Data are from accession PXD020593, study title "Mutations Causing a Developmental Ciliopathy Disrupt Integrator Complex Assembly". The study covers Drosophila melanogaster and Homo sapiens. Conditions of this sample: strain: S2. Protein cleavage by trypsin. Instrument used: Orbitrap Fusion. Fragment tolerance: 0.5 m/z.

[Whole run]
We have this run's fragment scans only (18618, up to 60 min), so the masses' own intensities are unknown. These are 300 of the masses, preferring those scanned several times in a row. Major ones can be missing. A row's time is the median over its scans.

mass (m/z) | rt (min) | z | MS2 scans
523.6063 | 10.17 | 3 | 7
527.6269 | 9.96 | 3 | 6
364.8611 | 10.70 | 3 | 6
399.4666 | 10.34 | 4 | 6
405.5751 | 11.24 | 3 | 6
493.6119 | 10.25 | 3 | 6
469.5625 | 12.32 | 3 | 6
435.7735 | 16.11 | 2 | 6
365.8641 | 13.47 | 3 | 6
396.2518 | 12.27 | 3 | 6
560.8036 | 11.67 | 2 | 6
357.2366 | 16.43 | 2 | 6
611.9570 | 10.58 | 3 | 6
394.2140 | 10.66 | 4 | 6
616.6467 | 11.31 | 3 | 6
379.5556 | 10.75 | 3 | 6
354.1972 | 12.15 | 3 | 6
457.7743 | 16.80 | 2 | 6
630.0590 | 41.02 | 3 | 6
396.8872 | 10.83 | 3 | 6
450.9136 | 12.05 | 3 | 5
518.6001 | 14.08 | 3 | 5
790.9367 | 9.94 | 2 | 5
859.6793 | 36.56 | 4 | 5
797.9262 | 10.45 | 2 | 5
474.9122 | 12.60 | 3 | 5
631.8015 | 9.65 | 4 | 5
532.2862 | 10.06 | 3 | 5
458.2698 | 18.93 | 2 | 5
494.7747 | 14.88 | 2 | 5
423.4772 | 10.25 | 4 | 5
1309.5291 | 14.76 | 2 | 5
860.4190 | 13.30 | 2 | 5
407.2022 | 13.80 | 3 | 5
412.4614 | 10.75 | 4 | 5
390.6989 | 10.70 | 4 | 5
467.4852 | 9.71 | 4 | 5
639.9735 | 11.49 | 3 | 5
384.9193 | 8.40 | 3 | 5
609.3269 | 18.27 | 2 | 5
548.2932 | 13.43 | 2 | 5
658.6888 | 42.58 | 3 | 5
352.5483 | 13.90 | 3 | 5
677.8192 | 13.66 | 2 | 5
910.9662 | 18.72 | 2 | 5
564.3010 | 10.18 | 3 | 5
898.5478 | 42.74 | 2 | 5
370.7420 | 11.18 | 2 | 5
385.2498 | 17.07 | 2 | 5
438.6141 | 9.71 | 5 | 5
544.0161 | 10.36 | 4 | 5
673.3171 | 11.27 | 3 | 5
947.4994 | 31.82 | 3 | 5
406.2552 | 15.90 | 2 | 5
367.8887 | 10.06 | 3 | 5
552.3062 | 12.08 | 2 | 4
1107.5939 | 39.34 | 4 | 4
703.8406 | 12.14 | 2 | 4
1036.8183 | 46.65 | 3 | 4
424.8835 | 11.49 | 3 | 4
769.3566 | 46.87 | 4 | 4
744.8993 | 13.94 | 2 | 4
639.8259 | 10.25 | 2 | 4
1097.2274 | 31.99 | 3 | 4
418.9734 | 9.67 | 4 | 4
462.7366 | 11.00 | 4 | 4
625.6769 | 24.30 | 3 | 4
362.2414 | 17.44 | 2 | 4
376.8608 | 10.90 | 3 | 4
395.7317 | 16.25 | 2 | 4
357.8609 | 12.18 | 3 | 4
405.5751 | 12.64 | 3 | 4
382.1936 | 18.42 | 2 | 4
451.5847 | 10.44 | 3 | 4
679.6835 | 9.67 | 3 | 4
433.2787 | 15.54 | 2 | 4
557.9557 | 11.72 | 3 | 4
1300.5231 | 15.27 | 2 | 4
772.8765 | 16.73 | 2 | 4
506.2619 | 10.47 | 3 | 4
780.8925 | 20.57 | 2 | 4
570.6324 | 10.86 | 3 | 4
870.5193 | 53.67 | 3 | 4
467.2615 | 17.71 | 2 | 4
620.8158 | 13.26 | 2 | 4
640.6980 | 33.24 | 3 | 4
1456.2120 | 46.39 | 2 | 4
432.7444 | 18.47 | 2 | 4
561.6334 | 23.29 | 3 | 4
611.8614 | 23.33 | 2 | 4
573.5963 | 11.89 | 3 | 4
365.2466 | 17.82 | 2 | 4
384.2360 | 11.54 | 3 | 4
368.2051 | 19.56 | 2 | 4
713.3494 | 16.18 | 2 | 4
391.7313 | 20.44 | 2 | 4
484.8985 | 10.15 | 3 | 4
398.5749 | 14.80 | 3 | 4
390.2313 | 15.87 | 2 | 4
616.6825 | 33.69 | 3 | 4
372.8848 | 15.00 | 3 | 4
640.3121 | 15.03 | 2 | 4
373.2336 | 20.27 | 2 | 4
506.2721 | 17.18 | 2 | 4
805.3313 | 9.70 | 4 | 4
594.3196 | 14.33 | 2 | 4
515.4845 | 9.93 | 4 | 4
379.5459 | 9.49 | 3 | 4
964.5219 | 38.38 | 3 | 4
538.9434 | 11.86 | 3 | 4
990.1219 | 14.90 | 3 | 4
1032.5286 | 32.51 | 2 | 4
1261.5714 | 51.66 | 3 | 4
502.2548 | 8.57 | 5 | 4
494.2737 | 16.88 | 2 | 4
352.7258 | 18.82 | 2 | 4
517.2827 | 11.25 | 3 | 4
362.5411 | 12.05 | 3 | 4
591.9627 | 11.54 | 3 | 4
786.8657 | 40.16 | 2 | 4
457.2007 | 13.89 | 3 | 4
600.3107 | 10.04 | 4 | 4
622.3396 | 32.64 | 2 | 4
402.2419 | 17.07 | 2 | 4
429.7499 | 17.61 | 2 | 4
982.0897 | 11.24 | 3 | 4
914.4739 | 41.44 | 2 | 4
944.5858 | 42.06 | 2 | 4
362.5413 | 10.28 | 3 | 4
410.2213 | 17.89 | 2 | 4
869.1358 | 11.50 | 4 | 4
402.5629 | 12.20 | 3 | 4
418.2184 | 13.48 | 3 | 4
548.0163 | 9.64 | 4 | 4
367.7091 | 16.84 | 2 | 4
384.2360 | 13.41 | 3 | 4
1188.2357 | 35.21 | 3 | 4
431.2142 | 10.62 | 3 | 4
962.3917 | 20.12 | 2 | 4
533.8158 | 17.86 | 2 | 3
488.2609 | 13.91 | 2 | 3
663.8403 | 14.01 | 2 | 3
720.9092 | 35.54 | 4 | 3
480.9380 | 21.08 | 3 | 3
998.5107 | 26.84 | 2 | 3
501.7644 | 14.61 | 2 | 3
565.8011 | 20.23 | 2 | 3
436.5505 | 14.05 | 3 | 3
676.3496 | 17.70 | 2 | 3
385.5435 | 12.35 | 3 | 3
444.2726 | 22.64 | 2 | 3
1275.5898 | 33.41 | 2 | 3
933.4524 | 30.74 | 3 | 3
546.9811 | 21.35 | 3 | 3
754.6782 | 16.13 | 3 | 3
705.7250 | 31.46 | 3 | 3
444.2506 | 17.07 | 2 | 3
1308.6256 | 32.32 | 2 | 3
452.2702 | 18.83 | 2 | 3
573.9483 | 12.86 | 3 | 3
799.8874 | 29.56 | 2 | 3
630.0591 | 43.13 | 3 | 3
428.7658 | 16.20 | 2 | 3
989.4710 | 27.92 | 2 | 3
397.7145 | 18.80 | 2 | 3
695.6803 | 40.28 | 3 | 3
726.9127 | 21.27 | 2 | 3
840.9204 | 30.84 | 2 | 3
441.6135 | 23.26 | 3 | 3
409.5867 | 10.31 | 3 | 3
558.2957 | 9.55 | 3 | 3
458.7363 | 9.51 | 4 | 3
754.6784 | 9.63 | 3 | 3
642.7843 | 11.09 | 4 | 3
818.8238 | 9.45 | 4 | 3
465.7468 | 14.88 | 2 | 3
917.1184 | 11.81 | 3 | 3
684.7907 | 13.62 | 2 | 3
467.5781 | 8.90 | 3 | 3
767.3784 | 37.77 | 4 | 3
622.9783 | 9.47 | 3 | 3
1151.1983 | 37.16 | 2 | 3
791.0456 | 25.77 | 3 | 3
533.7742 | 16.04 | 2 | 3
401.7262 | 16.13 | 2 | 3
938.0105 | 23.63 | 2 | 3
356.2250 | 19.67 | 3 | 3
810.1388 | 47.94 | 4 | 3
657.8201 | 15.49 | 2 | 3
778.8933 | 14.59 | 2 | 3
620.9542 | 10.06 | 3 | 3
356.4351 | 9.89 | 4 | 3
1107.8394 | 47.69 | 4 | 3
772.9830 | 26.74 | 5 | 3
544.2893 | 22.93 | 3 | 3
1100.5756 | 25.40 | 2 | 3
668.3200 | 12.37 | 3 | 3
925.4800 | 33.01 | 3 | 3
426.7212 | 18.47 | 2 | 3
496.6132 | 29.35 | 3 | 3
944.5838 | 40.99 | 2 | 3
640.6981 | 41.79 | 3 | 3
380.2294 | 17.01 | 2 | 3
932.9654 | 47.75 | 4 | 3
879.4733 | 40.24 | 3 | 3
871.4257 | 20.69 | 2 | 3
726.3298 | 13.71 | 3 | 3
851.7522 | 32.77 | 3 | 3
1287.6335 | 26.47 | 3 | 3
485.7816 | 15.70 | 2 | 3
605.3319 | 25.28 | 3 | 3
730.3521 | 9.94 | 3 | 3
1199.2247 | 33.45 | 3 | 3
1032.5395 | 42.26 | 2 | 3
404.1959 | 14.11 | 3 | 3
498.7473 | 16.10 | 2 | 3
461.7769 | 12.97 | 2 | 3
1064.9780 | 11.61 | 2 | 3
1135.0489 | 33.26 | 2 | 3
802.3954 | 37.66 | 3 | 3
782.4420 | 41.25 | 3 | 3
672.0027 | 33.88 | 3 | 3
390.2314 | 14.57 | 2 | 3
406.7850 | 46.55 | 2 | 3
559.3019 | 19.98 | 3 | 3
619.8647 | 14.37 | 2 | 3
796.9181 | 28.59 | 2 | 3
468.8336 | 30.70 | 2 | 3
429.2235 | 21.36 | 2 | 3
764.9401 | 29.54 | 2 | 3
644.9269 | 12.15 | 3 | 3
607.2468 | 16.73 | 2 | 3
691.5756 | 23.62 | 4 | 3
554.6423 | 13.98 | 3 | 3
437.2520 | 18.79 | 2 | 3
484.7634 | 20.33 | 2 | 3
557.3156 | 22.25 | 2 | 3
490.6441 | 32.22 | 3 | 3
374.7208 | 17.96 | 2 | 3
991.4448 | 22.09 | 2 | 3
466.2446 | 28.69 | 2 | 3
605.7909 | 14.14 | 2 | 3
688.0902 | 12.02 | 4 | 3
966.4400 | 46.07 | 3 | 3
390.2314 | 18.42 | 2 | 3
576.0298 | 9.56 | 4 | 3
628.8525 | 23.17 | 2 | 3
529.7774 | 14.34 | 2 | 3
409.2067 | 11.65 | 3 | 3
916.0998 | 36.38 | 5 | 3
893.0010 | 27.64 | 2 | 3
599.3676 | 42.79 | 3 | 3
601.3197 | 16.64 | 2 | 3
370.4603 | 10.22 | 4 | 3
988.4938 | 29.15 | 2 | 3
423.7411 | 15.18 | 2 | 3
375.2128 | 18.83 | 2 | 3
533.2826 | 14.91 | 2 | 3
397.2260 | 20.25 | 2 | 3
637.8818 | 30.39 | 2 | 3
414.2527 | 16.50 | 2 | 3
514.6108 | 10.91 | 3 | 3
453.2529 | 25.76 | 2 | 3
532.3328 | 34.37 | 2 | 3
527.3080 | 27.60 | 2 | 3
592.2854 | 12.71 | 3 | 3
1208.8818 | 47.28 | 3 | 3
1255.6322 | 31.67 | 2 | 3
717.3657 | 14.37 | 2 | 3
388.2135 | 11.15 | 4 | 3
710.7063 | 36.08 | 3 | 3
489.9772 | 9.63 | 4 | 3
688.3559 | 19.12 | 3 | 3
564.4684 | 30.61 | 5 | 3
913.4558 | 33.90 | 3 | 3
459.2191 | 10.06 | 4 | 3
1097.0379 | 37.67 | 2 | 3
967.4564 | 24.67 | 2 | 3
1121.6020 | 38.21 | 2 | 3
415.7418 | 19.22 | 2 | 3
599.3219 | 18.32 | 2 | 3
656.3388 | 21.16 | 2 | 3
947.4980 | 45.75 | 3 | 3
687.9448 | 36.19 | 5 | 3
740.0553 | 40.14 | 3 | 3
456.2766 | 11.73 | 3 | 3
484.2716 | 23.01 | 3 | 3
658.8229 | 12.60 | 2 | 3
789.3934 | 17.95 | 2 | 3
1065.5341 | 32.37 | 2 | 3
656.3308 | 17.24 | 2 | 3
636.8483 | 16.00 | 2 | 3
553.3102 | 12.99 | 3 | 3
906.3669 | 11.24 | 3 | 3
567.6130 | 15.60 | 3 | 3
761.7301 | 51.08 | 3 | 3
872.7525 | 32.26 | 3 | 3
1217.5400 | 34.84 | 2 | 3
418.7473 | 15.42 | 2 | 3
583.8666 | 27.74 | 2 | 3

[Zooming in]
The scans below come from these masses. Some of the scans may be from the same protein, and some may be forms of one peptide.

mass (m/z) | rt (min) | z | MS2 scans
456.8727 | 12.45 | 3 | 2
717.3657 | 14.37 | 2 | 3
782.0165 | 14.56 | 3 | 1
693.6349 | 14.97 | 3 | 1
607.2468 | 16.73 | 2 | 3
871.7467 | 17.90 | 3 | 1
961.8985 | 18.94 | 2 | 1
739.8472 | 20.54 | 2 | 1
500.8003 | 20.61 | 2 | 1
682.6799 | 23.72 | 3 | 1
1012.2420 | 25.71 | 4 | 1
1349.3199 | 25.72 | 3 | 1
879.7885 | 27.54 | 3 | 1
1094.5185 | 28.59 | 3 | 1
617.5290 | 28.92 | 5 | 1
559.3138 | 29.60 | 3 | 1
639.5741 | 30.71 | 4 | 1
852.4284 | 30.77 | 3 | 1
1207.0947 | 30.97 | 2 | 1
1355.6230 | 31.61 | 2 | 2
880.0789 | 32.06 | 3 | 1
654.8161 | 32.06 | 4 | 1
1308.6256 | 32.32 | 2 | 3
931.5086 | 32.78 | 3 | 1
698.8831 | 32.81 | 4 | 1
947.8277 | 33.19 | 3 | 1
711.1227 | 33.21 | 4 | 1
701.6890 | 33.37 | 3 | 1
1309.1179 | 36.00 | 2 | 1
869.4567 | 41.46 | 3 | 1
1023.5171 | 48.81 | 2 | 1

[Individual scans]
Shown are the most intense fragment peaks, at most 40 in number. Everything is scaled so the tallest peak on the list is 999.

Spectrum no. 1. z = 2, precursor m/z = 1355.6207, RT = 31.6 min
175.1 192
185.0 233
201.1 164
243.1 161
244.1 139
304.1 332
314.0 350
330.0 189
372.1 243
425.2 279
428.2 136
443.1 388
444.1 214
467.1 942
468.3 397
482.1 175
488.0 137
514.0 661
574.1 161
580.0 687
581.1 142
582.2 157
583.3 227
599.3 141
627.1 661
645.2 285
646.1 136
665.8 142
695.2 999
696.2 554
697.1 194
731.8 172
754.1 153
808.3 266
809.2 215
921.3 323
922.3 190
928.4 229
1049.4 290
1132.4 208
Call: LAEELAMSEEDDAQEQLIDIYER (prob. 99%)
Protein: ATP-binding cassette sub-family F member 2 (Dmel\CG9281, Q9VXR5)
Annotation:
* 175.1 = y1
* 185.0 = b2
* 304.1 = y2
* 314.0 = b3
* 425.2 = b4-H2O
* 443.1 = b4
* 467.1 = y3
* 468.3 = y3 13C
* 580.0 = y4
* 581.1 = y4 13C
* 627.1 = b6
* 695.2 = y5
* 696.2 = y5 13C
* 808.3 = y6
* 921.3 = y7
* 922.3 = y7 13C
* 1049.4 = y8

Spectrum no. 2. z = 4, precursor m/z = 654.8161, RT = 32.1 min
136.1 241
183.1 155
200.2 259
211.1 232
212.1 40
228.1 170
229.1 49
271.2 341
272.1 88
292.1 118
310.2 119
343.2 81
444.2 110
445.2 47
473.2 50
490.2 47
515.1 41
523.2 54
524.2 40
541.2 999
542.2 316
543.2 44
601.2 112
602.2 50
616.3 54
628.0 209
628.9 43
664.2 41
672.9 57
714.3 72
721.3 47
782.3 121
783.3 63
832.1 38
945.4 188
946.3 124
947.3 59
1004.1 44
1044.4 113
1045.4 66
Call: NLDGDDSDDGSGTLPLVYQLPTAPR (prob. 99%)
Protein: Eukaryotic initiation factor 4B (eIF4B, Q7PLL3)
Annotation:
* 136.1 = immonium Y
* 200.2 = a2
* 211.1 = b2-NH3
* 228.1 = b2
* 271.2 = y5 2+
* 272.1 = y2
* 343.2 = y3
* 444.2 = y4
* 473.2 = y8 2+
* 515.1 = b5
* 523.2 = y5-H2O
* 541.2 = y5
* 542.2 = y5 13C
* 616.3 = b13-H2O 2+
* 628.0 = y11 2+
* 672.9 = b14-H2O 2+
* 721.3 = b15-H2O 2+
* 782.3 = y7
* 783.3 = y7 13C
* 832.1 = b8
* 945.4 = y8
* 946.3 = y8 13C
* 947.3 = b9
* 1044.4 = y9
* 1045.4 = y9 13C

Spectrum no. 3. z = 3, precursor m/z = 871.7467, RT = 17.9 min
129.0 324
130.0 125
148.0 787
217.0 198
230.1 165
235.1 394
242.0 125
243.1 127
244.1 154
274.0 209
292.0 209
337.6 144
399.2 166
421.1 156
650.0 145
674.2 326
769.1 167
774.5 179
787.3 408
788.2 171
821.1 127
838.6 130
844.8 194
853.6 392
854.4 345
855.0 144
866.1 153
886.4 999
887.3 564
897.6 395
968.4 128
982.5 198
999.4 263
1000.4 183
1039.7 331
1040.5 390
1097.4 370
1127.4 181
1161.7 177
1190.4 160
Call: KTSQNDLVLQSSNKYSGLDNEGSE (prob. 99%)
Protein: Eukaryotic initiation factor 4B (eIF4B, Q7PLL3)
Annotation:
* 148.0 = y1
* 217.0 = y2-H2O
* 230.1 = b2
* 235.1 = y2
* 274.0 = y3-H2O
* 292.0 = y3
* 337.6 = b6 2+
* 421.1 = y4
* 650.0 = y6
* 674.2 = b6
* 787.3 = b7
* 788.2 = b7 13C
* 844.8 = b15-H2O 2+
* 853.6 = b15 2+
* 886.4 = b8
* 887.3 = b8 13C
* 897.6 = b16 2+
* 982.5 = b18 2+ or b9-NH3
* 999.4 = b9
* 1000.4 = b9 13C
* 1040.5 = b19 2+
* 1097.4 = b20 2+
* 1127.4 = b10
* 1161.7 = b21 2+
* 1190.4 = b22 2+

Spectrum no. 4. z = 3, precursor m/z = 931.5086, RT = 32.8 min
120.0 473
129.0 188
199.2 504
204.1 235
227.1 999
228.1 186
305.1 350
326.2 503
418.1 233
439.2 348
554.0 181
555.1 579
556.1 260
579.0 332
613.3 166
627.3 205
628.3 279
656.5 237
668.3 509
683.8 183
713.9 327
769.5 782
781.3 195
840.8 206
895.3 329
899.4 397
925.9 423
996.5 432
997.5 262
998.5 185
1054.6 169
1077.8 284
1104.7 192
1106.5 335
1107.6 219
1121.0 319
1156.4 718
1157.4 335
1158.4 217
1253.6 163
Call: ILVLISHSQDFLNGVC(cam)TNIIHLTGK (prob. 99%)
Protein: ATP-binding cassette sub-family F member 2 (Dmel\CG9281, Q9VXR5)
Annotation:
* 120.0 = immonium F
* 129.0 = y1-H2O
* 199.2 = a2
* 204.1 = y2
* 227.1 = b2
* 305.1 = y3
* 326.2 = b3
* 418.1 = y4
* 439.2 = b4
* 554.0 = b10 2+
* 555.1 = y5
* 556.1 = y5 13C
* 579.0 = y10 2+
* 627.3 = b11 2+
* 628.3 = y11 2+
* 668.3 = y6
* 683.8 = b12 2+
* 713.9 = y13 2+
* 769.5 = b14 2+
* 781.3 = y7
* 895.3 = y8
* 899.4 = b16 2+
* 996.5 = y9
* 997.5 = y9 13C
* 1077.8 = y19 2+
* 1106.5 = b10
* 1107.6 = b10 13C
* 1121.0 = y20 2+
* 1156.4 = y10
* 1157.4 = y10 13C
* 1253.6 = b11

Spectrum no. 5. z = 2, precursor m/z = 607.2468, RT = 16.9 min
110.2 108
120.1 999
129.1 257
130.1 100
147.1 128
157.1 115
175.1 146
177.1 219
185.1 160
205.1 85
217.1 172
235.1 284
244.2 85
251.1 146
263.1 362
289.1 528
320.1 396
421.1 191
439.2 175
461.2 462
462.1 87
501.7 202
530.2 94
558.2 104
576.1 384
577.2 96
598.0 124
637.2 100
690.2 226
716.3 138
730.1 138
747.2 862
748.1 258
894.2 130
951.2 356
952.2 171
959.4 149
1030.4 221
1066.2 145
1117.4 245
Call: FDGFGNN(deam)GDNR (prob. 98%)
Protein: Eukaryotic initiation factor 4B (eIF4B, Q7PLL3)
Annotation:
* 157.1 = y1-H2O
* 175.1 = y1
* 235.1 = a2
* 263.1 = b2
* 289.1 = y2
* 320.1 = b3
* 439.2 = a4
* 461.2 = y4
* 462.1 = y4 13C
* 558.2 = y5-H2O
* 576.1 = y5
* 577.2 = y5 13C
* 598.0 = prec-H2O 2+
* 690.2 = y6
* 730.1 = y7-NH3
* 747.2 = y7
* 748.1 = y7 13C
* 894.2 = y8
* 951.2 = y9
* 952.2 = y9 13C
* 1066.2 = y10

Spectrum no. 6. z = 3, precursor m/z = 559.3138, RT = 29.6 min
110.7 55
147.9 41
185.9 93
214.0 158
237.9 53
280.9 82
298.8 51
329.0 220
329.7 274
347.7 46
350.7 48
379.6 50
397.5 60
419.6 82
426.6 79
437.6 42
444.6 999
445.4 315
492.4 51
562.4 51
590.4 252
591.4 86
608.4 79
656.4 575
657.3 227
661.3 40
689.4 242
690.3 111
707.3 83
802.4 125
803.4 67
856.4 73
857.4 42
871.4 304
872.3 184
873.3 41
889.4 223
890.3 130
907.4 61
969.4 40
Call: EDLIHVLSLPDPSIK (prob. 99%)
Protein: Eukaryotic initiation factor 4B (eIF4B, Q7PLL3)
Annotation:
* 444.6 = y4
* 445.4 = y4 13C
* 590.4 = b5-H2O
* 591.4 = b5-H2O 13C
* 608.4 = b5
* 656.4 = y6
* 657.3 = y6 13C
* 689.4 = b6-H2O
* 690.3 = b6-H2O 13C
* 707.3 = b6
* 802.4 = b7-H2O
* 803.4 = b7-H2O 13C
* 856.4 = y8
* 857.4 = y8 13C
* 907.4 = b8
* 969.4 = y9

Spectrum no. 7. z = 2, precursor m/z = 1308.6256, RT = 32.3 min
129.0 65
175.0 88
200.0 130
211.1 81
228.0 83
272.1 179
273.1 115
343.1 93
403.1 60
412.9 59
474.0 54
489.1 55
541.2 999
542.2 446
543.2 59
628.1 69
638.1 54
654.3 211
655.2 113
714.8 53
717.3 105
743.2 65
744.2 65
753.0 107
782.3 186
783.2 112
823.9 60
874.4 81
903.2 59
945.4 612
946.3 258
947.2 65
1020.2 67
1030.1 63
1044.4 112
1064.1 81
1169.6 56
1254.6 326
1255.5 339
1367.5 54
Same neutral mass as scan 2, in a different charge state and at about the same time. Recurring here: scan 2's b2, b9, y2, y5, y7, y8 and y9.
Call: NLDGDDSDDGSGTLPLVYQLPTAPR (prob. 99%)
Protein: Eukaryotic initiation factor 4B (eIF4B, Q7PLL3)
Annotation:
* 175.0 = y1
* 200.0 = a2
* 211.1 = b2-NH3
* 228.0 = b2
* 272.1 = y2
* 343.1 = b3 or y3
* 541.2 = y5
* 542.2 = y5 13C
* 654.3 = y6
* 655.2 = y6 13C
* 717.3 = b7
* 782.3 = y7
* 783.2 = y7 13C
* 945.4 = y8
* 946.3 = y8 13C
* 947.2 = b9
* 1044.4 = y9
* 1254.6 = y11

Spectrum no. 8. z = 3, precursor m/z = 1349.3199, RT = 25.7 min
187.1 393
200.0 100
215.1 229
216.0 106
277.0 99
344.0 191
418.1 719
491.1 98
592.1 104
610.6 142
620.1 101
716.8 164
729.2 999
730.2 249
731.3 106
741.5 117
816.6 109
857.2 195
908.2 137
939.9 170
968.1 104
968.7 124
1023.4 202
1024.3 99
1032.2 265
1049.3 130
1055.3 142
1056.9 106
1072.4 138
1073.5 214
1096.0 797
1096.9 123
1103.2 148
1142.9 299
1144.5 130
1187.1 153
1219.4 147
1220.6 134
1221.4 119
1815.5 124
Call: TIEFEKC(cam)DVDEFNLDKQGGTSSLNVFGSAKPVDTAAR (prob. 90%)
Protein: Eukaryotic initiation factor 4B (eIF4B, Q7PLL3)
Annotation:
* 187.1 = a2
* 215.1 = b2
* 344.0 = b3
* 418.1 = y4
* 491.1 = b4
* 592.1 = a5
* 620.1 = b5
* 716.8 = y14 2+
* 729.2 = y7
* 857.2 = y8
* 908.2 = b7
* 939.9 = y19 2+
* 968.1 = y20 2+
* 1023.4 = b8
* 1024.3 = b8 13C
* 1032.2 = y21 2+
* 1056.9 = b17 2+
* 1072.4 = y11
* 1096.0 = y22 2+
* 1142.9 = y32 3+
* 1144.5 = y23-H2O 2+
* 1219.4 = y12
* 1220.6 = y12 13C

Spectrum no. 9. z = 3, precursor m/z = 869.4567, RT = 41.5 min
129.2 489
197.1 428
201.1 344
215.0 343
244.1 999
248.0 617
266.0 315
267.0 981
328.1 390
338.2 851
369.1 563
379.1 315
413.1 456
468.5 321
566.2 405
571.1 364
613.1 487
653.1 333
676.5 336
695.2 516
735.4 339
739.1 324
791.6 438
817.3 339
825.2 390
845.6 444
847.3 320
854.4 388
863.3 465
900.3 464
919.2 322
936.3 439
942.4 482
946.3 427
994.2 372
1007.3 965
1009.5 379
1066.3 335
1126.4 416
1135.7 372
Call: (ac)-SHAIDELQAIIADLKTELETEPK (prob. 99%)
Protein: Ubiquitin-like modifier-activating enzyme 5 (Uba5, Q9VYY3)
Annotation:
* 244.1 = y2
* 267.0 = b2
* 338.2 = b3
* 566.2 = b5
* 653.1 = b12 2+
* 695.2 = b6
* 900.3 = y16 2+
* 936.3 = b8
* 946.3 = y8
* 1007.3 = b9

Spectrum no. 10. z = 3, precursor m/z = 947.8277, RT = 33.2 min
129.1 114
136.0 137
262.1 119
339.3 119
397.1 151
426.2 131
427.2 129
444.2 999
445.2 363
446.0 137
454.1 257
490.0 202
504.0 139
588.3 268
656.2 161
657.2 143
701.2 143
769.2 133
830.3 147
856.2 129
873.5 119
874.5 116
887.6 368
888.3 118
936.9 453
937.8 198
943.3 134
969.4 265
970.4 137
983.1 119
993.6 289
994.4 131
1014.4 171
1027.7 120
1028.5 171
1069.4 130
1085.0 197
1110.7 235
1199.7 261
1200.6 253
Against scan 6, the neutral mass is about 1165.54 Da heavier. Recurring here: scan 6's y4, y6, y8 and y9.
Call: GFGYVELEN(deam)REDLIHVLSLPDPSIK (prob. 65%)
Protein: Eukaryotic initiation factor 4B (eIF4B, Q7PLL3), if the peptide is right
Annotation:
* 129.1 = y1-H2O
* 136.0 = immonium Y
* 262.1 = b3
* 397.1 = a4
* 426.2 = y4-H2O
* 444.2 = y4
* 445.2 = y4 13C
* 656.2 = y6
* 769.2 = y7
* 856.2 = y8
* 887.6 = b15 2+
* 936.9 = b16 2+
* 969.4 = y9
* 970.4 = y9 13C
* 993.6 = b17 2+
* 1199.7 = b21 2+

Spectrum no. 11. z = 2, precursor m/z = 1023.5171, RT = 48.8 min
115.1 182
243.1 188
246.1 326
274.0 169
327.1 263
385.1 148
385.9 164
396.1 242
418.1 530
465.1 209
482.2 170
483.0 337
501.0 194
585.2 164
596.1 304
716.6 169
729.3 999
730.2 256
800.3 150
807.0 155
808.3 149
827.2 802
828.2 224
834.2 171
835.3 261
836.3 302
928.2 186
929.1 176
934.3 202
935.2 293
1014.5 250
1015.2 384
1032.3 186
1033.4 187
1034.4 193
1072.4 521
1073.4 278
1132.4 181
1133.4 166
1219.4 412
Relative to scan 8, this peptide measures about 1999.92 Da lighter. Shared peaks include that scan's y4, y7, y11, y12 and y14 2+.
Call: (pyro)-QGGTSSLNVFGSAKPVDTAAR (prob. 99%)
Protein: Eukaryotic initiation factor 4B (eIF4B, Q7PLL3)
Annotation:
* 246.1 = y2
* 327.1 = b4
* 385.9 = a5
* 396.1 = b5-H2O
* 418.1 = y4
* 483.0 = b6-H2O
* 501.0 = b6
* 596.1 = b7-H2O
* 716.6 = y14 2+
* 729.3 = y7
* 730.2 = y7 13C
* 827.2 = b9
* 828.2 = b9 13C
* 928.2 = y9
* 1014.5 = prec-H2O 2+
* 1015.2 = y10
* 1072.4 = y11
* 1073.4 = y11 13C
* 1219.4 = y12

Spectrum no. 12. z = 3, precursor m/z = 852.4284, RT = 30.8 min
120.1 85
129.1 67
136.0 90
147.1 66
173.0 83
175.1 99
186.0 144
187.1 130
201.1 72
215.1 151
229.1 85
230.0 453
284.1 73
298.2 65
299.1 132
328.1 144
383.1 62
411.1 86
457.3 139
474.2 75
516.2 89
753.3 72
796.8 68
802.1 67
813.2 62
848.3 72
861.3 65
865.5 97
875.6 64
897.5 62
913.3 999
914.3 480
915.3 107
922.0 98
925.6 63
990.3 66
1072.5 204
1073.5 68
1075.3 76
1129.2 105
Call: ANLLGLMLHSTYNHEVMDELVR (prob. 99%)
Protein: CXXC-type zinc finger protein 1 (Cfp1, Q9W352)
Annotation:
* 136.0 = immonium Y
* 175.1 = y1
* 186.0 = b2
* 299.1 = b3
* 516.2 = y4
* 796.8 = y13 2+
* 861.3 = y7
* 865.5 = y14 2+
* 897.5 = b16 2+
* 913.3 = y15-H2O 2+ or y15-NH3 2+
* 922.0 = y15 2+
* 990.3 = y8
* 1072.5 = y18 2+
* 1129.2 = y19 2+

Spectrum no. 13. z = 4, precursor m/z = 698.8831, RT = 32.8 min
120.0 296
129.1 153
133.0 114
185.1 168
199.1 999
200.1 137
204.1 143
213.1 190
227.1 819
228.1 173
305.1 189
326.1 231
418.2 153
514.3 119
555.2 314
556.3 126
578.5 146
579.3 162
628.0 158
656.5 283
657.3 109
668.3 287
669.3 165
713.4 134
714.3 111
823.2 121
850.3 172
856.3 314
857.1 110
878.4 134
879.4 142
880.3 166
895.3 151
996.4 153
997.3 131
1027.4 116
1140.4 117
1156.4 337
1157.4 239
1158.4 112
The same neutral mass as scan 4, at another charge and at about the same time. Shared peaks include scan 4's y2, y3, y4, y5, y6, y8, y9 and y10.
Call: ILVLISHSQDFLNGVC(cam)TNIIHLTGK (prob. 99%)
Protein: ATP-binding cassette sub-family F member 2 (Dmel\CG9281, Q9VXR5)
Annotation:
* 120.0 = immonium F
* 199.1 = a2
* 204.1 = y2
* 227.1 = b2
* 305.1 = y3
* 326.1 = b3
* 418.2 = y4
* 555.2 = y5
* 556.3 = y5 13C
* 668.3 = y6
* 669.3 = y6 13C
* 823.2 = y22 3+
* 856.3 = y23 3+
* 878.4 = y8-NH3
* 895.3 = y8
* 996.4 = y9
* 1156.4 = y10
* 1157.4 = y10 13C

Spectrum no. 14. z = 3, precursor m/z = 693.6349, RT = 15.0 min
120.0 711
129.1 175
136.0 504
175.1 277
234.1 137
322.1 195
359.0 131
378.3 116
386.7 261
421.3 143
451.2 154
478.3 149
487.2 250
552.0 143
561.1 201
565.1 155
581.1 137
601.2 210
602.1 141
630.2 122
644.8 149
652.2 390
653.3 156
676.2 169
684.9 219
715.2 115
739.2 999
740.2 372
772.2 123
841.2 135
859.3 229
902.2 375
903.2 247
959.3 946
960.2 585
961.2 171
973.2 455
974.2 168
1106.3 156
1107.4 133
Call: RDSQNNGSNFGYSSNFER (prob. 99%)
Protein: Eukaryotic initiation factor 4B (eIF4B, Q7PLL3)
Annotation:
* 120.0 = immonium F
* 129.1 = a1
* 136.0 = immonium Y
* 175.1 = y1
* 359.0 = b3
* 386.7 = b7 2+
* 451.2 = y3
* 478.3 = b9-H2O 2+
* 487.2 = b4 or b9 2+
* 561.1 = b10 2+
* 565.1 = y4
* 601.2 = b5
* 652.2 = y5
* 653.3 = y5 13C
* 715.2 = b6
* 739.2 = y6
* 740.2 = y6 13C
* 772.2 = b7
* 841.2 = b8-H2O
* 859.3 = b8
* 902.2 = y7
* 903.2 = y7 13C
* 959.3 = y8
* 960.2 = y8 13C
* 973.2 = b9
* 974.2 = b9 13C
* 1106.3 = y9
* 1107.4 = y9 13C

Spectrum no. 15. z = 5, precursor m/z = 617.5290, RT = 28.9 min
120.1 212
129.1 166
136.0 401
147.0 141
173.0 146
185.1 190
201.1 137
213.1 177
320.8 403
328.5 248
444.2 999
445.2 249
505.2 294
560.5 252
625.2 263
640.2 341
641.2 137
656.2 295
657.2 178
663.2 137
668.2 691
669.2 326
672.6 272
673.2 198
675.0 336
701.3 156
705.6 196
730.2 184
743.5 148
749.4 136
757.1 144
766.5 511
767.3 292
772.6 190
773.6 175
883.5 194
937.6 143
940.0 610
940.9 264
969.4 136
Against scan 6, this peptide measures about 1407.69 Da heavier. The peaks in common include that scan's y4, y6 and y9.
Call: SRGFGYVELENREDLIHVLSLPDPSIK (prob. 99%)
Protein: Eukaryotic initiation factor 4B (eIF4B, Q7PLL3)
Annotation:
* 120.1 = immonium F
* 136.0 = immonium Y
* 147.0 = y1
* 328.5 = y6 2+
* 444.2 = y4
* 445.2 = y4 13C
* 505.2 = b5
* 640.2 = a6
* 656.2 = y6
* 668.2 = b6
* 669.2 = b6 13C
* 672.6 = b17 3+
* 730.2 = y19 3+
* 743.5 = b19 3+
* 749.4 = b7-H2O
* 772.6 = b20 3+
* 883.5 = b15 2+
* 940.0 = b16 2+
* 969.4 = y9

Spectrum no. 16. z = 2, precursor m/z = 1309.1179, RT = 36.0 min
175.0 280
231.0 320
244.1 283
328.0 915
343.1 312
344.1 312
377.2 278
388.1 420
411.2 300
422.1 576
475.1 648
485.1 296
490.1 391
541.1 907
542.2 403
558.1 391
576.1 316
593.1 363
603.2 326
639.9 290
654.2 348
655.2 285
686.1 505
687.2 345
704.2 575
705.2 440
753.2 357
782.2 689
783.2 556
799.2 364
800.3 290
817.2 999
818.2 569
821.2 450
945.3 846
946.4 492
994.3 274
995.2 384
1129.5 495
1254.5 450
Against scan 7, this peptide measures about 0.98 Da heavier. Shared peaks include that scan's y1, y5, y6, y7, y8 and y11.
Call: N(deam)LDGDDSDDGSGTLPLVYQLPTAPR (prob. 80%)
Protein: Eukaryotic initiation factor 4B (eIF4B, Q7PLL3), if the peptide is right
Annotation:
* 175.0 = y1
* 343.1 = y3
* 344.1 = b3
* 541.1 = y5
* 542.2 = y5 13C
* 654.2 = y6
* 782.2 = y7
* 945.3 = y8
* 946.4 = y8 13C
* 994.3 = y19 2+
* 1254.5 = y11

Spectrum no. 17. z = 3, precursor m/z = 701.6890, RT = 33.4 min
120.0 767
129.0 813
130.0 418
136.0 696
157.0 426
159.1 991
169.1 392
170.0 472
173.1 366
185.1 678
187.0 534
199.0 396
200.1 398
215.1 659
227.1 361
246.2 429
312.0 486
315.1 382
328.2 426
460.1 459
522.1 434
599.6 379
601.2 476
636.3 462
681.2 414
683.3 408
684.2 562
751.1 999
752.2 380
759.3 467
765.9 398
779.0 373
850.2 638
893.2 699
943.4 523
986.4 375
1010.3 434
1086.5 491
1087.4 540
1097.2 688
Call: IAGQPVDLVLSC(cam)VDNFEAR (prob. 99%)
Protein: Ubiquitin-like modifier-activating enzyme 5 (Uba5, Q9VYY3)
Annotation:
* 120.0 = immonium F
* 157.0 = a2 or y1-H2O
* 185.1 = b2
* 246.2 = y2
* 522.1 = y4
* 636.3 = y5
* 681.2 = b7
* 751.1 = y6
* 752.2 = y6 13C
* 850.2 = y7
* 893.2 = b9
* 1010.3 = y8
* 1097.2 = y9

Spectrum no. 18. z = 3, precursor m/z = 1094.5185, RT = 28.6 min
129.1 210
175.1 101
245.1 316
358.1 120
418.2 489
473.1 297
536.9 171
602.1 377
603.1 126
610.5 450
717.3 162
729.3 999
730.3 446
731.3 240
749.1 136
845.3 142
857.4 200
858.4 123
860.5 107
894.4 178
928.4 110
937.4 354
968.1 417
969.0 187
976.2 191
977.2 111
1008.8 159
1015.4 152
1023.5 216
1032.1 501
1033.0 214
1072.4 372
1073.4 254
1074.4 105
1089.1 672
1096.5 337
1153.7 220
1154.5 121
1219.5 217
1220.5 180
Compared with scan 8, the neutral mass is about 764.40 Da lighter. The peaks in common include scan 8's y4, y7, y8, y11 and y20 2+.
Call: C(pyrocam)DVDEFNLDKQGGTSSLNVFGSAKPVDTAAR (prob. 70%)
Protein: Eukaryotic initiation factor 4B (eIF4B, Q7PLL3), if the peptide is right
Annotation:
* 175.1 = y1
* 358.1 = b3
* 418.2 = y4
* 473.1 = b4
* 536.9 = y11 2+
* 602.1 = b5
* 603.1 = b5 13C
* 610.5 = y12 2+ or b10 2+
* 717.3 = y14 2+
* 729.3 = y7
* 730.3 = y7 13C
* 749.1 = b6
* 845.3 = y25 3+ or b7-H2O
* 857.4 = y8
* 858.4 = y8 13C
* 860.5 = y17 2+
* 894.4 = y26 3+
* 928.4 = y9
* 937.4 = y27 3+
* 968.1 = y20 2+
* 976.2 = b8
* 977.2 = b8 13C
* 1015.4 = y10
* 1032.1 = y21 2+ or b19 2+
* 1072.4 = y11
* 1073.4 = y11 13C
* 1096.5 = y22 2+ or b20-H2O 2+
* 1153.7 = y23 2+
* 1219.5 = y12 or b10

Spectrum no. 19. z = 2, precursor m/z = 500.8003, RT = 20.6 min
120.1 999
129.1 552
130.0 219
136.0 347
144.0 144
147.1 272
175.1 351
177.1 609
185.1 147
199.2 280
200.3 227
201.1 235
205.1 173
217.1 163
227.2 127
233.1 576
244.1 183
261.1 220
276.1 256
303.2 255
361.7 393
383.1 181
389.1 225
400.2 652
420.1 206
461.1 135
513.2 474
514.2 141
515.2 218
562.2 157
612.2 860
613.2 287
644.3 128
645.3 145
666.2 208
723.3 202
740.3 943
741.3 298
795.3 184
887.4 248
Call: IFQVLPQR (prob. 99%)
Protein: CXXC-type zinc finger protein 1 (Cfp1, Q9W352)
Annotation:
* 120.1 = immonium F
* 175.1 = y1
* 233.1 = a2
* 244.1 = b2-NH3
* 261.1 = b2
* 303.2 = y2
* 383.1 = y3-NH3
* 389.1 = b3
* 400.2 = y3
* 513.2 = y4
* 514.2 = y4 13C
* 612.2 = y5
* 613.2 = y5 13C
* 740.3 = y6
* 741.3 = y6 13C
* 887.4 = y7

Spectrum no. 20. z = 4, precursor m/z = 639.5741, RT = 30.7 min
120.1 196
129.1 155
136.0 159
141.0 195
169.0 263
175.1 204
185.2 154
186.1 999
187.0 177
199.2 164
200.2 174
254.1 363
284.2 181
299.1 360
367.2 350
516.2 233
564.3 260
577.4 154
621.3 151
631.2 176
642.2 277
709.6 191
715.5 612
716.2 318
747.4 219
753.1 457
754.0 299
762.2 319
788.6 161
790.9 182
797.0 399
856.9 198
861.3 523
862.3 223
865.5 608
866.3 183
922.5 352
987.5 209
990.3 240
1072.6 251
The same neutral mass as scan 12, at another charge and at about the same time. Shared peaks include that scan's b3, y1, y4, y7, y8, y13 2+, y14 2+ and y18 2+.
Call: ANLLGLMLHSTYNHEVMDELVR (prob. 99%)
Protein: CXXC-type zinc finger protein 1 (Cfp1, Q9W352)
Annotation:
* 136.0 = immonium Y
* 169.0 = b2-NH3
* 175.1 = y1
* 186.1 = b2
* 299.1 = b3
* 516.2 = y4
* 564.3 = b6-H2O or y9 2+
* 577.4 = y14 3+
* 621.3 = y10 2+
* 631.2 = y5
* 642.2 = b17 3+
* 753.1 = y19 3+ or y12 2+
* 762.2 = y6
* 790.9 = y20 3+
* 797.0 = y13 2+
* 861.3 = y7
* 862.3 = y7 13C
* 865.5 = y14 2+
* 987.5 = y16 2+
* 990.3 = y8
* 1072.6 = y18 2+

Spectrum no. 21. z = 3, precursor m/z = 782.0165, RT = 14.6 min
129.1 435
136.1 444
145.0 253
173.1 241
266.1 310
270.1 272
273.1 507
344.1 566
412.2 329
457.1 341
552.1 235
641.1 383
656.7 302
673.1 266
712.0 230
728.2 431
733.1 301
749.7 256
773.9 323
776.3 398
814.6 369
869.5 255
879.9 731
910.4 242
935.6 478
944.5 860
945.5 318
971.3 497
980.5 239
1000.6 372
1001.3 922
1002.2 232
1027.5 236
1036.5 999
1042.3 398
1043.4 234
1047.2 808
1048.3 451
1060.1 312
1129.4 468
Call: SGQAIEMSIDHKPEDDEEASR (prob. 99%)
Protein: Probable protein phosphatase CG10417 (CG10417, Q7K4Q5)
Annotation:
* 145.0 = b2
* 273.1 = b3
* 344.1 = b4
* 457.1 = b5
* 656.7 = y11 2+
* 776.3 = prec-H2O 3+
* 814.6 = y14 2+
* 879.9 = y15 2+
* 944.5 = y16 2+
* 1001.3 = y17 2+
* 1027.5 = y18-H2O 2+
* 1036.5 = y18 2+
* 1042.3 = b19 2+
* 1047.2 = y9
* 1048.3 = y9 13C
* 1129.4 = y20 2+

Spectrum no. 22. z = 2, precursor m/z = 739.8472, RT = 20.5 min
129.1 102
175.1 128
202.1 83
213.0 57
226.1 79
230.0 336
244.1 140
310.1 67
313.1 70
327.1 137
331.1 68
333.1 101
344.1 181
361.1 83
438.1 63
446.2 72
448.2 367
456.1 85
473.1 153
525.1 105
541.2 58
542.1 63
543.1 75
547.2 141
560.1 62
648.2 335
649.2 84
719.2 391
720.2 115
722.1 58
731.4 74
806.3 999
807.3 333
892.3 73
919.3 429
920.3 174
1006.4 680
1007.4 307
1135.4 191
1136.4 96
Call: NDNESLSATVSWR (prob. 99%)
Protein: Eukaryotic initiation factor 4B (eIF4B, Q7PLL3)
Annotation:
* 175.1 = y1
* 202.1 = a2
* 213.0 = b2-NH3
* 230.0 = b2
* 327.1 = b3-NH3
* 344.1 = b3
* 361.1 = y2
* 448.2 = y3
* 456.1 = b4-NH3
* 473.1 = b4
* 542.1 = b5-H2O
* 543.1 = b5-NH3
* 547.2 = y4
* 560.1 = b5
* 648.2 = y5
* 649.2 = y5 13C
* 719.2 = y6
* 720.2 = y6 13C
* 806.3 = y7
* 807.3 = y7 13C
* 919.3 = y8
* 920.3 = y8 13C
* 1006.4 = y9
* 1007.4 = y9 13C
* 1135.4 = y10
* 1136.4 = y10 13C

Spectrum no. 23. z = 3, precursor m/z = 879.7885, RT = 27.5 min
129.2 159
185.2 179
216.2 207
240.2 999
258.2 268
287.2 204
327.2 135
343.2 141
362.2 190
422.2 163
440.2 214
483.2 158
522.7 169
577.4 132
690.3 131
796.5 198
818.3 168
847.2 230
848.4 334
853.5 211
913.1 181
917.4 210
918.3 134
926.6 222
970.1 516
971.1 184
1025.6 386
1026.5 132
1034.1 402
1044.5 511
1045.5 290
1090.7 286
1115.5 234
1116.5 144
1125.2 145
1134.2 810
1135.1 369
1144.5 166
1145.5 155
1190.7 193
Call: GTVISLQSFLC(cam)NSDAPVGTTQVSKK (prob. 99%)
Protein: Eukaryotic initiation factor 4B (eIF4B, Q7PLL3)
Annotation:
* 258.2 = b3 or y2-NH3
* 362.2 = y3
* 440.2 = b5-H2O or y13 3+
* 522.7 = y10 2+
* 690.3 = y6
* 796.5 = y15 2+
* 848.4 = y8
* 917.4 = y17-H2O 2+
* 926.6 = y17 2+
* 970.1 = y18 2+
* 1034.1 = y19 2+
* 1044.5 = y10
* 1045.5 = y10 13C
* 1090.7 = y20 2+
* 1115.5 = y11
* 1116.5 = y11 13C
* 1125.2 = y21-H2O 2+
* 1134.2 = y21 2+
* 1190.7 = y22 2+

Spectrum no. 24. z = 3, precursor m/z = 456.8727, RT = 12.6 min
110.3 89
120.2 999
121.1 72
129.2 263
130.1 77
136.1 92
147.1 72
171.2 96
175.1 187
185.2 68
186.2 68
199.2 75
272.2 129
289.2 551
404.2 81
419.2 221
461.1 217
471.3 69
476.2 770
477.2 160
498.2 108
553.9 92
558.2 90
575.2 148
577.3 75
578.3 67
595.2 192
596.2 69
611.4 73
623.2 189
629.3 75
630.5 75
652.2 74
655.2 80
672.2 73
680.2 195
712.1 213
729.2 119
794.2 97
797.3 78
Compared with scan 5, the neutral mass is about 155.12 Da heavier. The peaks in common include that scan's y1, y2 and y4.
Call: RFDGFGNNGDNR (prob. 99%)
Protein: Eukaryotic initiation factor 4B (eIF4B, Q7PLL3)
Annotation:
* 120.2 = immonium F
* 129.2 = a1
* 175.1 = y1
* 272.2 = y2-NH3
* 289.2 = y2
* 404.2 = y3
* 419.2 = b3
* 461.1 = y4
* 476.2 = b4
* 477.2 = b4 13C
* 558.2 = y5-NH3
* 575.2 = y5
* 595.2 = a5
* 623.2 = b5
* 672.2 = y6-NH3
* 680.2 = b6
* 794.2 = b7

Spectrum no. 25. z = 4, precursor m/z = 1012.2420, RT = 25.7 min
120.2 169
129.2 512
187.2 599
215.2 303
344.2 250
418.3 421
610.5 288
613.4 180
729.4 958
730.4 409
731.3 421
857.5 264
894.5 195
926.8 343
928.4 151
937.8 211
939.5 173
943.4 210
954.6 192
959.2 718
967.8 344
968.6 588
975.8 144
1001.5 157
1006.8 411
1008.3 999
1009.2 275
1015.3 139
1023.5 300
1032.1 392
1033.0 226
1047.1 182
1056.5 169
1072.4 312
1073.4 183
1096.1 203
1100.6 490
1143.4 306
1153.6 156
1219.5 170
Same neutral mass as scan 8, in a different charge state and at about the same time. The peaks in common include scan 8's y4, y7, y8, y11, y19 2+, y20 2+, y21 2+ and y22 2+.
Call: TIEFEKC(cam)DVDEFNLDKQGGTSSLNVFGSAKPVDTAAR (prob. 99%)
Protein: Eukaryotic initiation factor 4B (eIF4B, Q7PLL3)
Annotation:
* 120.2 = immonium F
* 187.2 = a2
* 215.2 = b2
* 344.2 = b3
* 418.3 = y4
* 610.5 = y12 2+ or b10-H2O 2+
* 729.4 = y7
* 730.4 = y7 13C
* 731.3 = y22 3+ or b6-NH3
* 857.5 = y8
* 894.5 = y26 3+
* 928.4 = b15 2+ or y9
* 939.5 = y19 2+
* 943.4 = b25 3+
* 959.2 = y20-H2O 2+
* 967.8 = y20 2+
* 975.8 = y28 3+
* 1023.5 = b8
* 1032.1 = y21 2+
* 1047.1 = y30 3+
* 1056.5 = b17 2+
* 1072.4 = y11
* 1073.4 = y11 13C
* 1096.1 = y22 2+
* 1100.6 = y31 3+
* 1153.6 = y23 2+
* 1219.5 = b10-H2O or y12

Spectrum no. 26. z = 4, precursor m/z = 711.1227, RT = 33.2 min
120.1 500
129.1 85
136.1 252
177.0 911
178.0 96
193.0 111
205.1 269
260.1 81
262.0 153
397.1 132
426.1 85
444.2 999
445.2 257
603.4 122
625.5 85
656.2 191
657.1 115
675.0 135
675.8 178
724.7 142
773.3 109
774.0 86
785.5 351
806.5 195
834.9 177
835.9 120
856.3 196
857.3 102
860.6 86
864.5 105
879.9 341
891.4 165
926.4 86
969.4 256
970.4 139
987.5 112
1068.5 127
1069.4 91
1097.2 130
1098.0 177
Compared with scan 15, this peptide measures about 242.15 Da lighter. Recurring here: that scan's y4, y6 and y9.
Call: GFGYVELEN(deam)REDLIHVLSLPDPSIK (prob. 50%) / GFGYVELENR(cit)EDLIHVLSLPDPSIK (prob. 30%)
The doubt is over which residue is modified.
Protein: Eukaryotic initiation factor 4B (eIF4B, Q7PLL3)
Annotation (first sequence):
* 120.1 = immonium F
* 129.1 = y1-H2O
* 136.1 = immonium Y
* 177.0 = a2
* 205.1 = b2
* 260.1 = y2
* 262.0 = b3
* 397.1 = a4
* 426.1 = y4-H2O
* 444.2 = y4
* 445.2 = y4 13C
* 603.4 = y11 2+
* 656.2 = y6
* 774.0 = y14 2+
* 806.5 = y21 3+
* 856.3 = y8
* 857.3 = y8 13C
* 879.9 = y23 3+
* 969.4 = y9
* 970.4 = y9 13C
* 1068.5 = y10
* 1069.4 = y10 13C

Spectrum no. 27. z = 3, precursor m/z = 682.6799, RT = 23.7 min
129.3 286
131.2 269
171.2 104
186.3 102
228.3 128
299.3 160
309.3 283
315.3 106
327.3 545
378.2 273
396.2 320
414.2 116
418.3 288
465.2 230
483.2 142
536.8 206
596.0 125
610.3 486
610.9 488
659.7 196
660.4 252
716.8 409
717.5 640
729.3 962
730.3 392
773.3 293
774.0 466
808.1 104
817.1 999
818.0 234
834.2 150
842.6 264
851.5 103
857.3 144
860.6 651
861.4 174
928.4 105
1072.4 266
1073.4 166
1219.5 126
The same neutral mass as scan 11, in a different charge state, but 25 min earlier. Recurring here: scan 11's b4, y4, y7, y9, y11, y12 and y14 2+.
Call: (pyro)-QGGTSSLNVFGSAKPVDTAAR (prob. 99%)
Protein: Eukaryotic initiation factor 4B (eIF4B, Q7PLL3)
Annotation:
* 228.3 = y2-H2O
* 299.3 = y3-H2O or a4
* 309.3 = b4-H2O
* 327.3 = b4
* 396.2 = b5-H2O
* 414.2 = b5
* 418.3 = y4
* 483.2 = b6-H2O
* 536.8 = y11 2+
* 610.3 = y12 2+
* 659.7 = y13 2+ or b14 2+
* 716.8 = y14 2+
* 729.3 = y7
* 730.3 = y7 13C
* 773.3 = y15 2+
* 808.1 = y16-H2O 2+
* 817.1 = y16 2+
* 851.5 = y17-H2O 2+
* 857.3 = y8
* 860.6 = y17 2+
* 928.4 = y9
* 1072.4 = y11
* 1073.4 = y11 13C
* 1219.5 = y12

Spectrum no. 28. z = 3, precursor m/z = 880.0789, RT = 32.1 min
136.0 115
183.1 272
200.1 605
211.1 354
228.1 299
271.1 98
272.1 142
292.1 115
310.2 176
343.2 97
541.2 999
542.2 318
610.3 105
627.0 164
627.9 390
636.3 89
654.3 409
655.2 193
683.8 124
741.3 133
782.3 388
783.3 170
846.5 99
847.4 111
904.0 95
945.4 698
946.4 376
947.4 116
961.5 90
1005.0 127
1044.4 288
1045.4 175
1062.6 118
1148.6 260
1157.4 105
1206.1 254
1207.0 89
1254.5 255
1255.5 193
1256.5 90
Call: not identified

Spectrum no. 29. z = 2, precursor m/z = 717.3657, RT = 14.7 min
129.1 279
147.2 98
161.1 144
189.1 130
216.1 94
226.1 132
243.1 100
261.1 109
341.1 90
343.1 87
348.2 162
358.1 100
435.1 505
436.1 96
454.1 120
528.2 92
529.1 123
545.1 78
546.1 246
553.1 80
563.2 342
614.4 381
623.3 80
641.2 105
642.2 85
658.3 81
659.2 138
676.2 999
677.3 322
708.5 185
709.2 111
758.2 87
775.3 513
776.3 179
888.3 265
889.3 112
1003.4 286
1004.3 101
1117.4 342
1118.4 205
Call: TSQNDLVLQSSNK (prob. 99%)
Protein: Eukaryotic initiation factor 4B (eIF4B, Q7PLL3)
Annotation:
* 129.1 = y1-H2O
* 147.2 = y1
* 161.1 = a2
* 189.1 = b2
* 243.1 = y2-H2O
* 261.1 = y2
* 348.2 = y3
* 435.1 = y4
* 436.1 = y4 13C
* 528.2 = b5-H2O
* 529.1 = b5-NH3
* 545.1 = y5-H2O
* 546.1 = b5
* 563.2 = y5
* 614.4 = y11-H2O 2+
* 623.3 = y11 2+
* 641.2 = b6-H2O
* 658.3 = y6-H2O
* 659.2 = b6
* 676.2 = y6
* 677.3 = y6 13C
* 708.5 = prec-H2O 2+
* 758.2 = b7
* 775.3 = y7
* 776.3 = y7 13C
* 888.3 = y8
* 889.3 = y8 13C
* 1003.4 = y9
* 1004.3 = y9 13C
* 1117.4 = y10
* 1118.4 = y10 13C

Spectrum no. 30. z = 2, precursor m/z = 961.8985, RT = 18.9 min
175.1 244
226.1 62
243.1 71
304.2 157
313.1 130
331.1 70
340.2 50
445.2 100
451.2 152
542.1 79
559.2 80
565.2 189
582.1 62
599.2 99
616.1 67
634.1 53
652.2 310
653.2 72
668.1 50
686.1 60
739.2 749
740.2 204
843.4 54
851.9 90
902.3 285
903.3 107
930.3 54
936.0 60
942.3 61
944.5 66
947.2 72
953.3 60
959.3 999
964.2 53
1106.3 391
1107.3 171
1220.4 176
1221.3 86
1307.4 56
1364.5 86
Compared with scan 14, the neutral mass is about 156.10 Da lighter. Shared peaks include scan 14's y1, y3, y4, y5, y6, y7, y8 and y9. Shifted by that mass: scan 14's b5 to 445.2 (b4 here), b6 to 559.2 (b5 here), b7 to 616.1 (b6 here).
Call: DSQNNGSNFGYSSNFER (prob. 99%)
Protein: Eukaryotic initiation factor 4B (eIF4B, Q7PLL3)
Annotation:
* 175.1 = y1
* 304.2 = y2
* 313.1 = b3-H2O
* 331.1 = b3
* 445.2 = b4
* 451.2 = y3
* 542.1 = b5-NH3
* 559.2 = b5
* 565.2 = y4
* 599.2 = b6-NH3
* 616.1 = b6
* 634.1 = y5-H2O
* 652.2 = y5
* 653.2 = y5 13C
* 686.1 = b7-NH3
* 739.2 = y6
* 740.2 = y6 13C
* 851.9 = y15-H2O 2+
* 902.3 = y7
* 903.3 = y7 13C
* 942.3 = y8-NH3
* 947.2 = b9-NH3
* 959.3 = y8
* 964.2 = b9
* 1106.3 = y9
* 1107.3 = y9 13C
* 1220.4 = y10
* 1221.3 = y10 13C
* 1307.4 = y11
* 1364.5 = y12

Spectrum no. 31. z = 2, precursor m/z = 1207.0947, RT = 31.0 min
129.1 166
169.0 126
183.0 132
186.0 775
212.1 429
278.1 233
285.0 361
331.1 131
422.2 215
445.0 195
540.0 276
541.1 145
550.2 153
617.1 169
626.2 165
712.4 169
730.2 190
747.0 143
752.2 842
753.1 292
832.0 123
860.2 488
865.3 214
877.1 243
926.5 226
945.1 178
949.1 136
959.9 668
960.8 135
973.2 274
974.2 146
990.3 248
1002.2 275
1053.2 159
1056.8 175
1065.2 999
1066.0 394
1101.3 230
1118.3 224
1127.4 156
Call: GQVPNPIQDFSEVHLPDYVMK (prob. 99%)
Protein: ATP-dependent RNA helicase p62 (Rm62, P19109)
Annotation:
* 129.1 = y1-H2O
* 169.0 = b2-NH3
* 186.0 = b2
* 278.1 = y2
* 285.0 = b3
* 540.0 = y4
* 752.2 = y6
* 753.1 = y6 13C
* 865.3 = y7
* 949.1 = b9
* 959.9 = y16 2+
* 1002.2 = y8
* 1065.2 = y18 2+
* 1101.3 = y9

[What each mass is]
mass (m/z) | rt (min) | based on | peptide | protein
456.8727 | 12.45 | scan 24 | RFDGFGNNGDNR | eIF4B
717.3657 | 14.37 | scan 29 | TSQNDLVLQSSNK | eIF4B
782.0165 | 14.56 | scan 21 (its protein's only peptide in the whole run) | SGQAIEMSIDHKPEDDEEASR | CG10417 (rests on one peptide)
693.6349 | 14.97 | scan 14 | RDSQNNGSNFGYSSNFER | eIF4B
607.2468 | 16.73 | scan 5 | FDGFGNN(deam)GDNR | eIF4B
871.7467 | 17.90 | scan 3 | KTSQNDLVLQSSNKYSGLDNEGSE | eIF4B
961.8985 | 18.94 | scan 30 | DSQNNGSNFGYSSNFER | eIF4B
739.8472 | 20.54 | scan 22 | NDNESLSATVSWR | eIF4B
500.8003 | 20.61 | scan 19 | IFQVLPQR | Cfp1
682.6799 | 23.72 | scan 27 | (pyro)-QGGTSSLNVFGSAKPVDTAAR | eIF4B
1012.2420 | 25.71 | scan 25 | TIEFEKC(cam)DVDEFNLDKQGGTSSLNVFGSAKPVDTAAR | eIF4B
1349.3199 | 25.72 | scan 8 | TIEFEKC(cam)DVDEFNLDKQGGTSSLNVFGSAKPVDTAAR | eIF4B
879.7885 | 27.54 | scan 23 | GTVISLQSFLC(cam)NSDAPVGTTQVSKK | eIF4B
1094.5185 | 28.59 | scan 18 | C(pyrocam)DVDEFNLDKQGGTSSLNVFGSAKPVDTAAR (uncertain) | eIF4B, if the peptide is right
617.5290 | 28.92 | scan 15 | SRGFGYVELENREDLIHVLSLPDPSIK | eIF4B
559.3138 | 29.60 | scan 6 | EDLIHVLSLPDPSIK | eIF4B
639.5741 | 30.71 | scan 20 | ANLLGLMLHSTYNHEVMDELVR | Cfp1
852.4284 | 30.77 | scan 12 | ANLLGLMLHSTYNHEVMDELVR | Cfp1
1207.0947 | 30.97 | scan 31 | GQVPNPIQDFSEVHLPDYVMK | Rm62
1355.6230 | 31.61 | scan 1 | LAEELAMSEEDDAQEQLIDIYER | ATP-binding cassette sub-family F member 2 (Q9VXR5)
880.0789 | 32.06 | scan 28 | unknown | -
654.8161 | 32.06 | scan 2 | NLDGDDSDDGSGTLPLVYQLPTAPR | eIF4B
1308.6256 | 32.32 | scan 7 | NLDGDDSDDGSGTLPLVYQLPTAPR | eIF4B
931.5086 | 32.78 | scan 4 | ILVLISHSQDFLNGVC(cam)TNIIHLTGK | ATP-binding cassette sub-family F member 2 (Q9VXR5)
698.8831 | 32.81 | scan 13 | ILVLISHSQDFLNGVC(cam)TNIIHLTGK | ATP-binding cassette sub-family F member 2 (Q9VXR5)
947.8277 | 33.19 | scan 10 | GFGYVELEN(deam)REDLIHVLSLPDPSIK (uncertain) | eIF4B, if the peptide is right
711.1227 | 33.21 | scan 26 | GFGYVELEN(deam)REDLIHVLSLPDPSIK (site uncertain) | eIF4B
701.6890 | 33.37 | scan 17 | IAGQPVDLVLSC(cam)VDNFEAR | Uba5
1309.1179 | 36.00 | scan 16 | N(deam)LDGDDSDDGSGTLPLVYQLPTAPR (uncertain) | eIF4B, if the peptide is right
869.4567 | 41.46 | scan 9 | (ac)-SHAIDELQAIIADLKTELETEPK | Uba5
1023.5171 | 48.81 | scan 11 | (pyro)-QGGTSSLNVFGSAKPVDTAAR | eIF4B

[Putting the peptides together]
- Scans 1, 4 and 13: 2 peptides of ATP-binding cassette sub-family F member 2 (Dmel\CG9281, Q9VXR5). These scans cover residues 163-185 and 267-291 of its 611 residues.
- Scans 2, 3, 5, 6, 7, 8, 11, 14, 15, 22, 23, 24, 25, 26, 27, 29 and 30: 14 peptides of Eukaryotic initiation factor 4B (eIF4B, Q7PLL3). These scans cover residues 13-37, 40-64, 120-146, 169-180, 187-204, 290-326, 361-373 and 436-459 of its 459 residues. Scans 10, 16 and 18 may belong here too.
- Scans 9 and 17: 2 peptides of Ubiquitin-like modifier-activating enzyme 5 (Uba5, Q9VYY3). These scans cover residues 2-24 and 170-188 of its 404 residues.
- Scans 12, 19 and 20: 2 peptides of CXXC-type zinc finger protein 1 (Cfp1, Q9W352). These scans cover residues 302-309 and 526-547 of its 663 residues.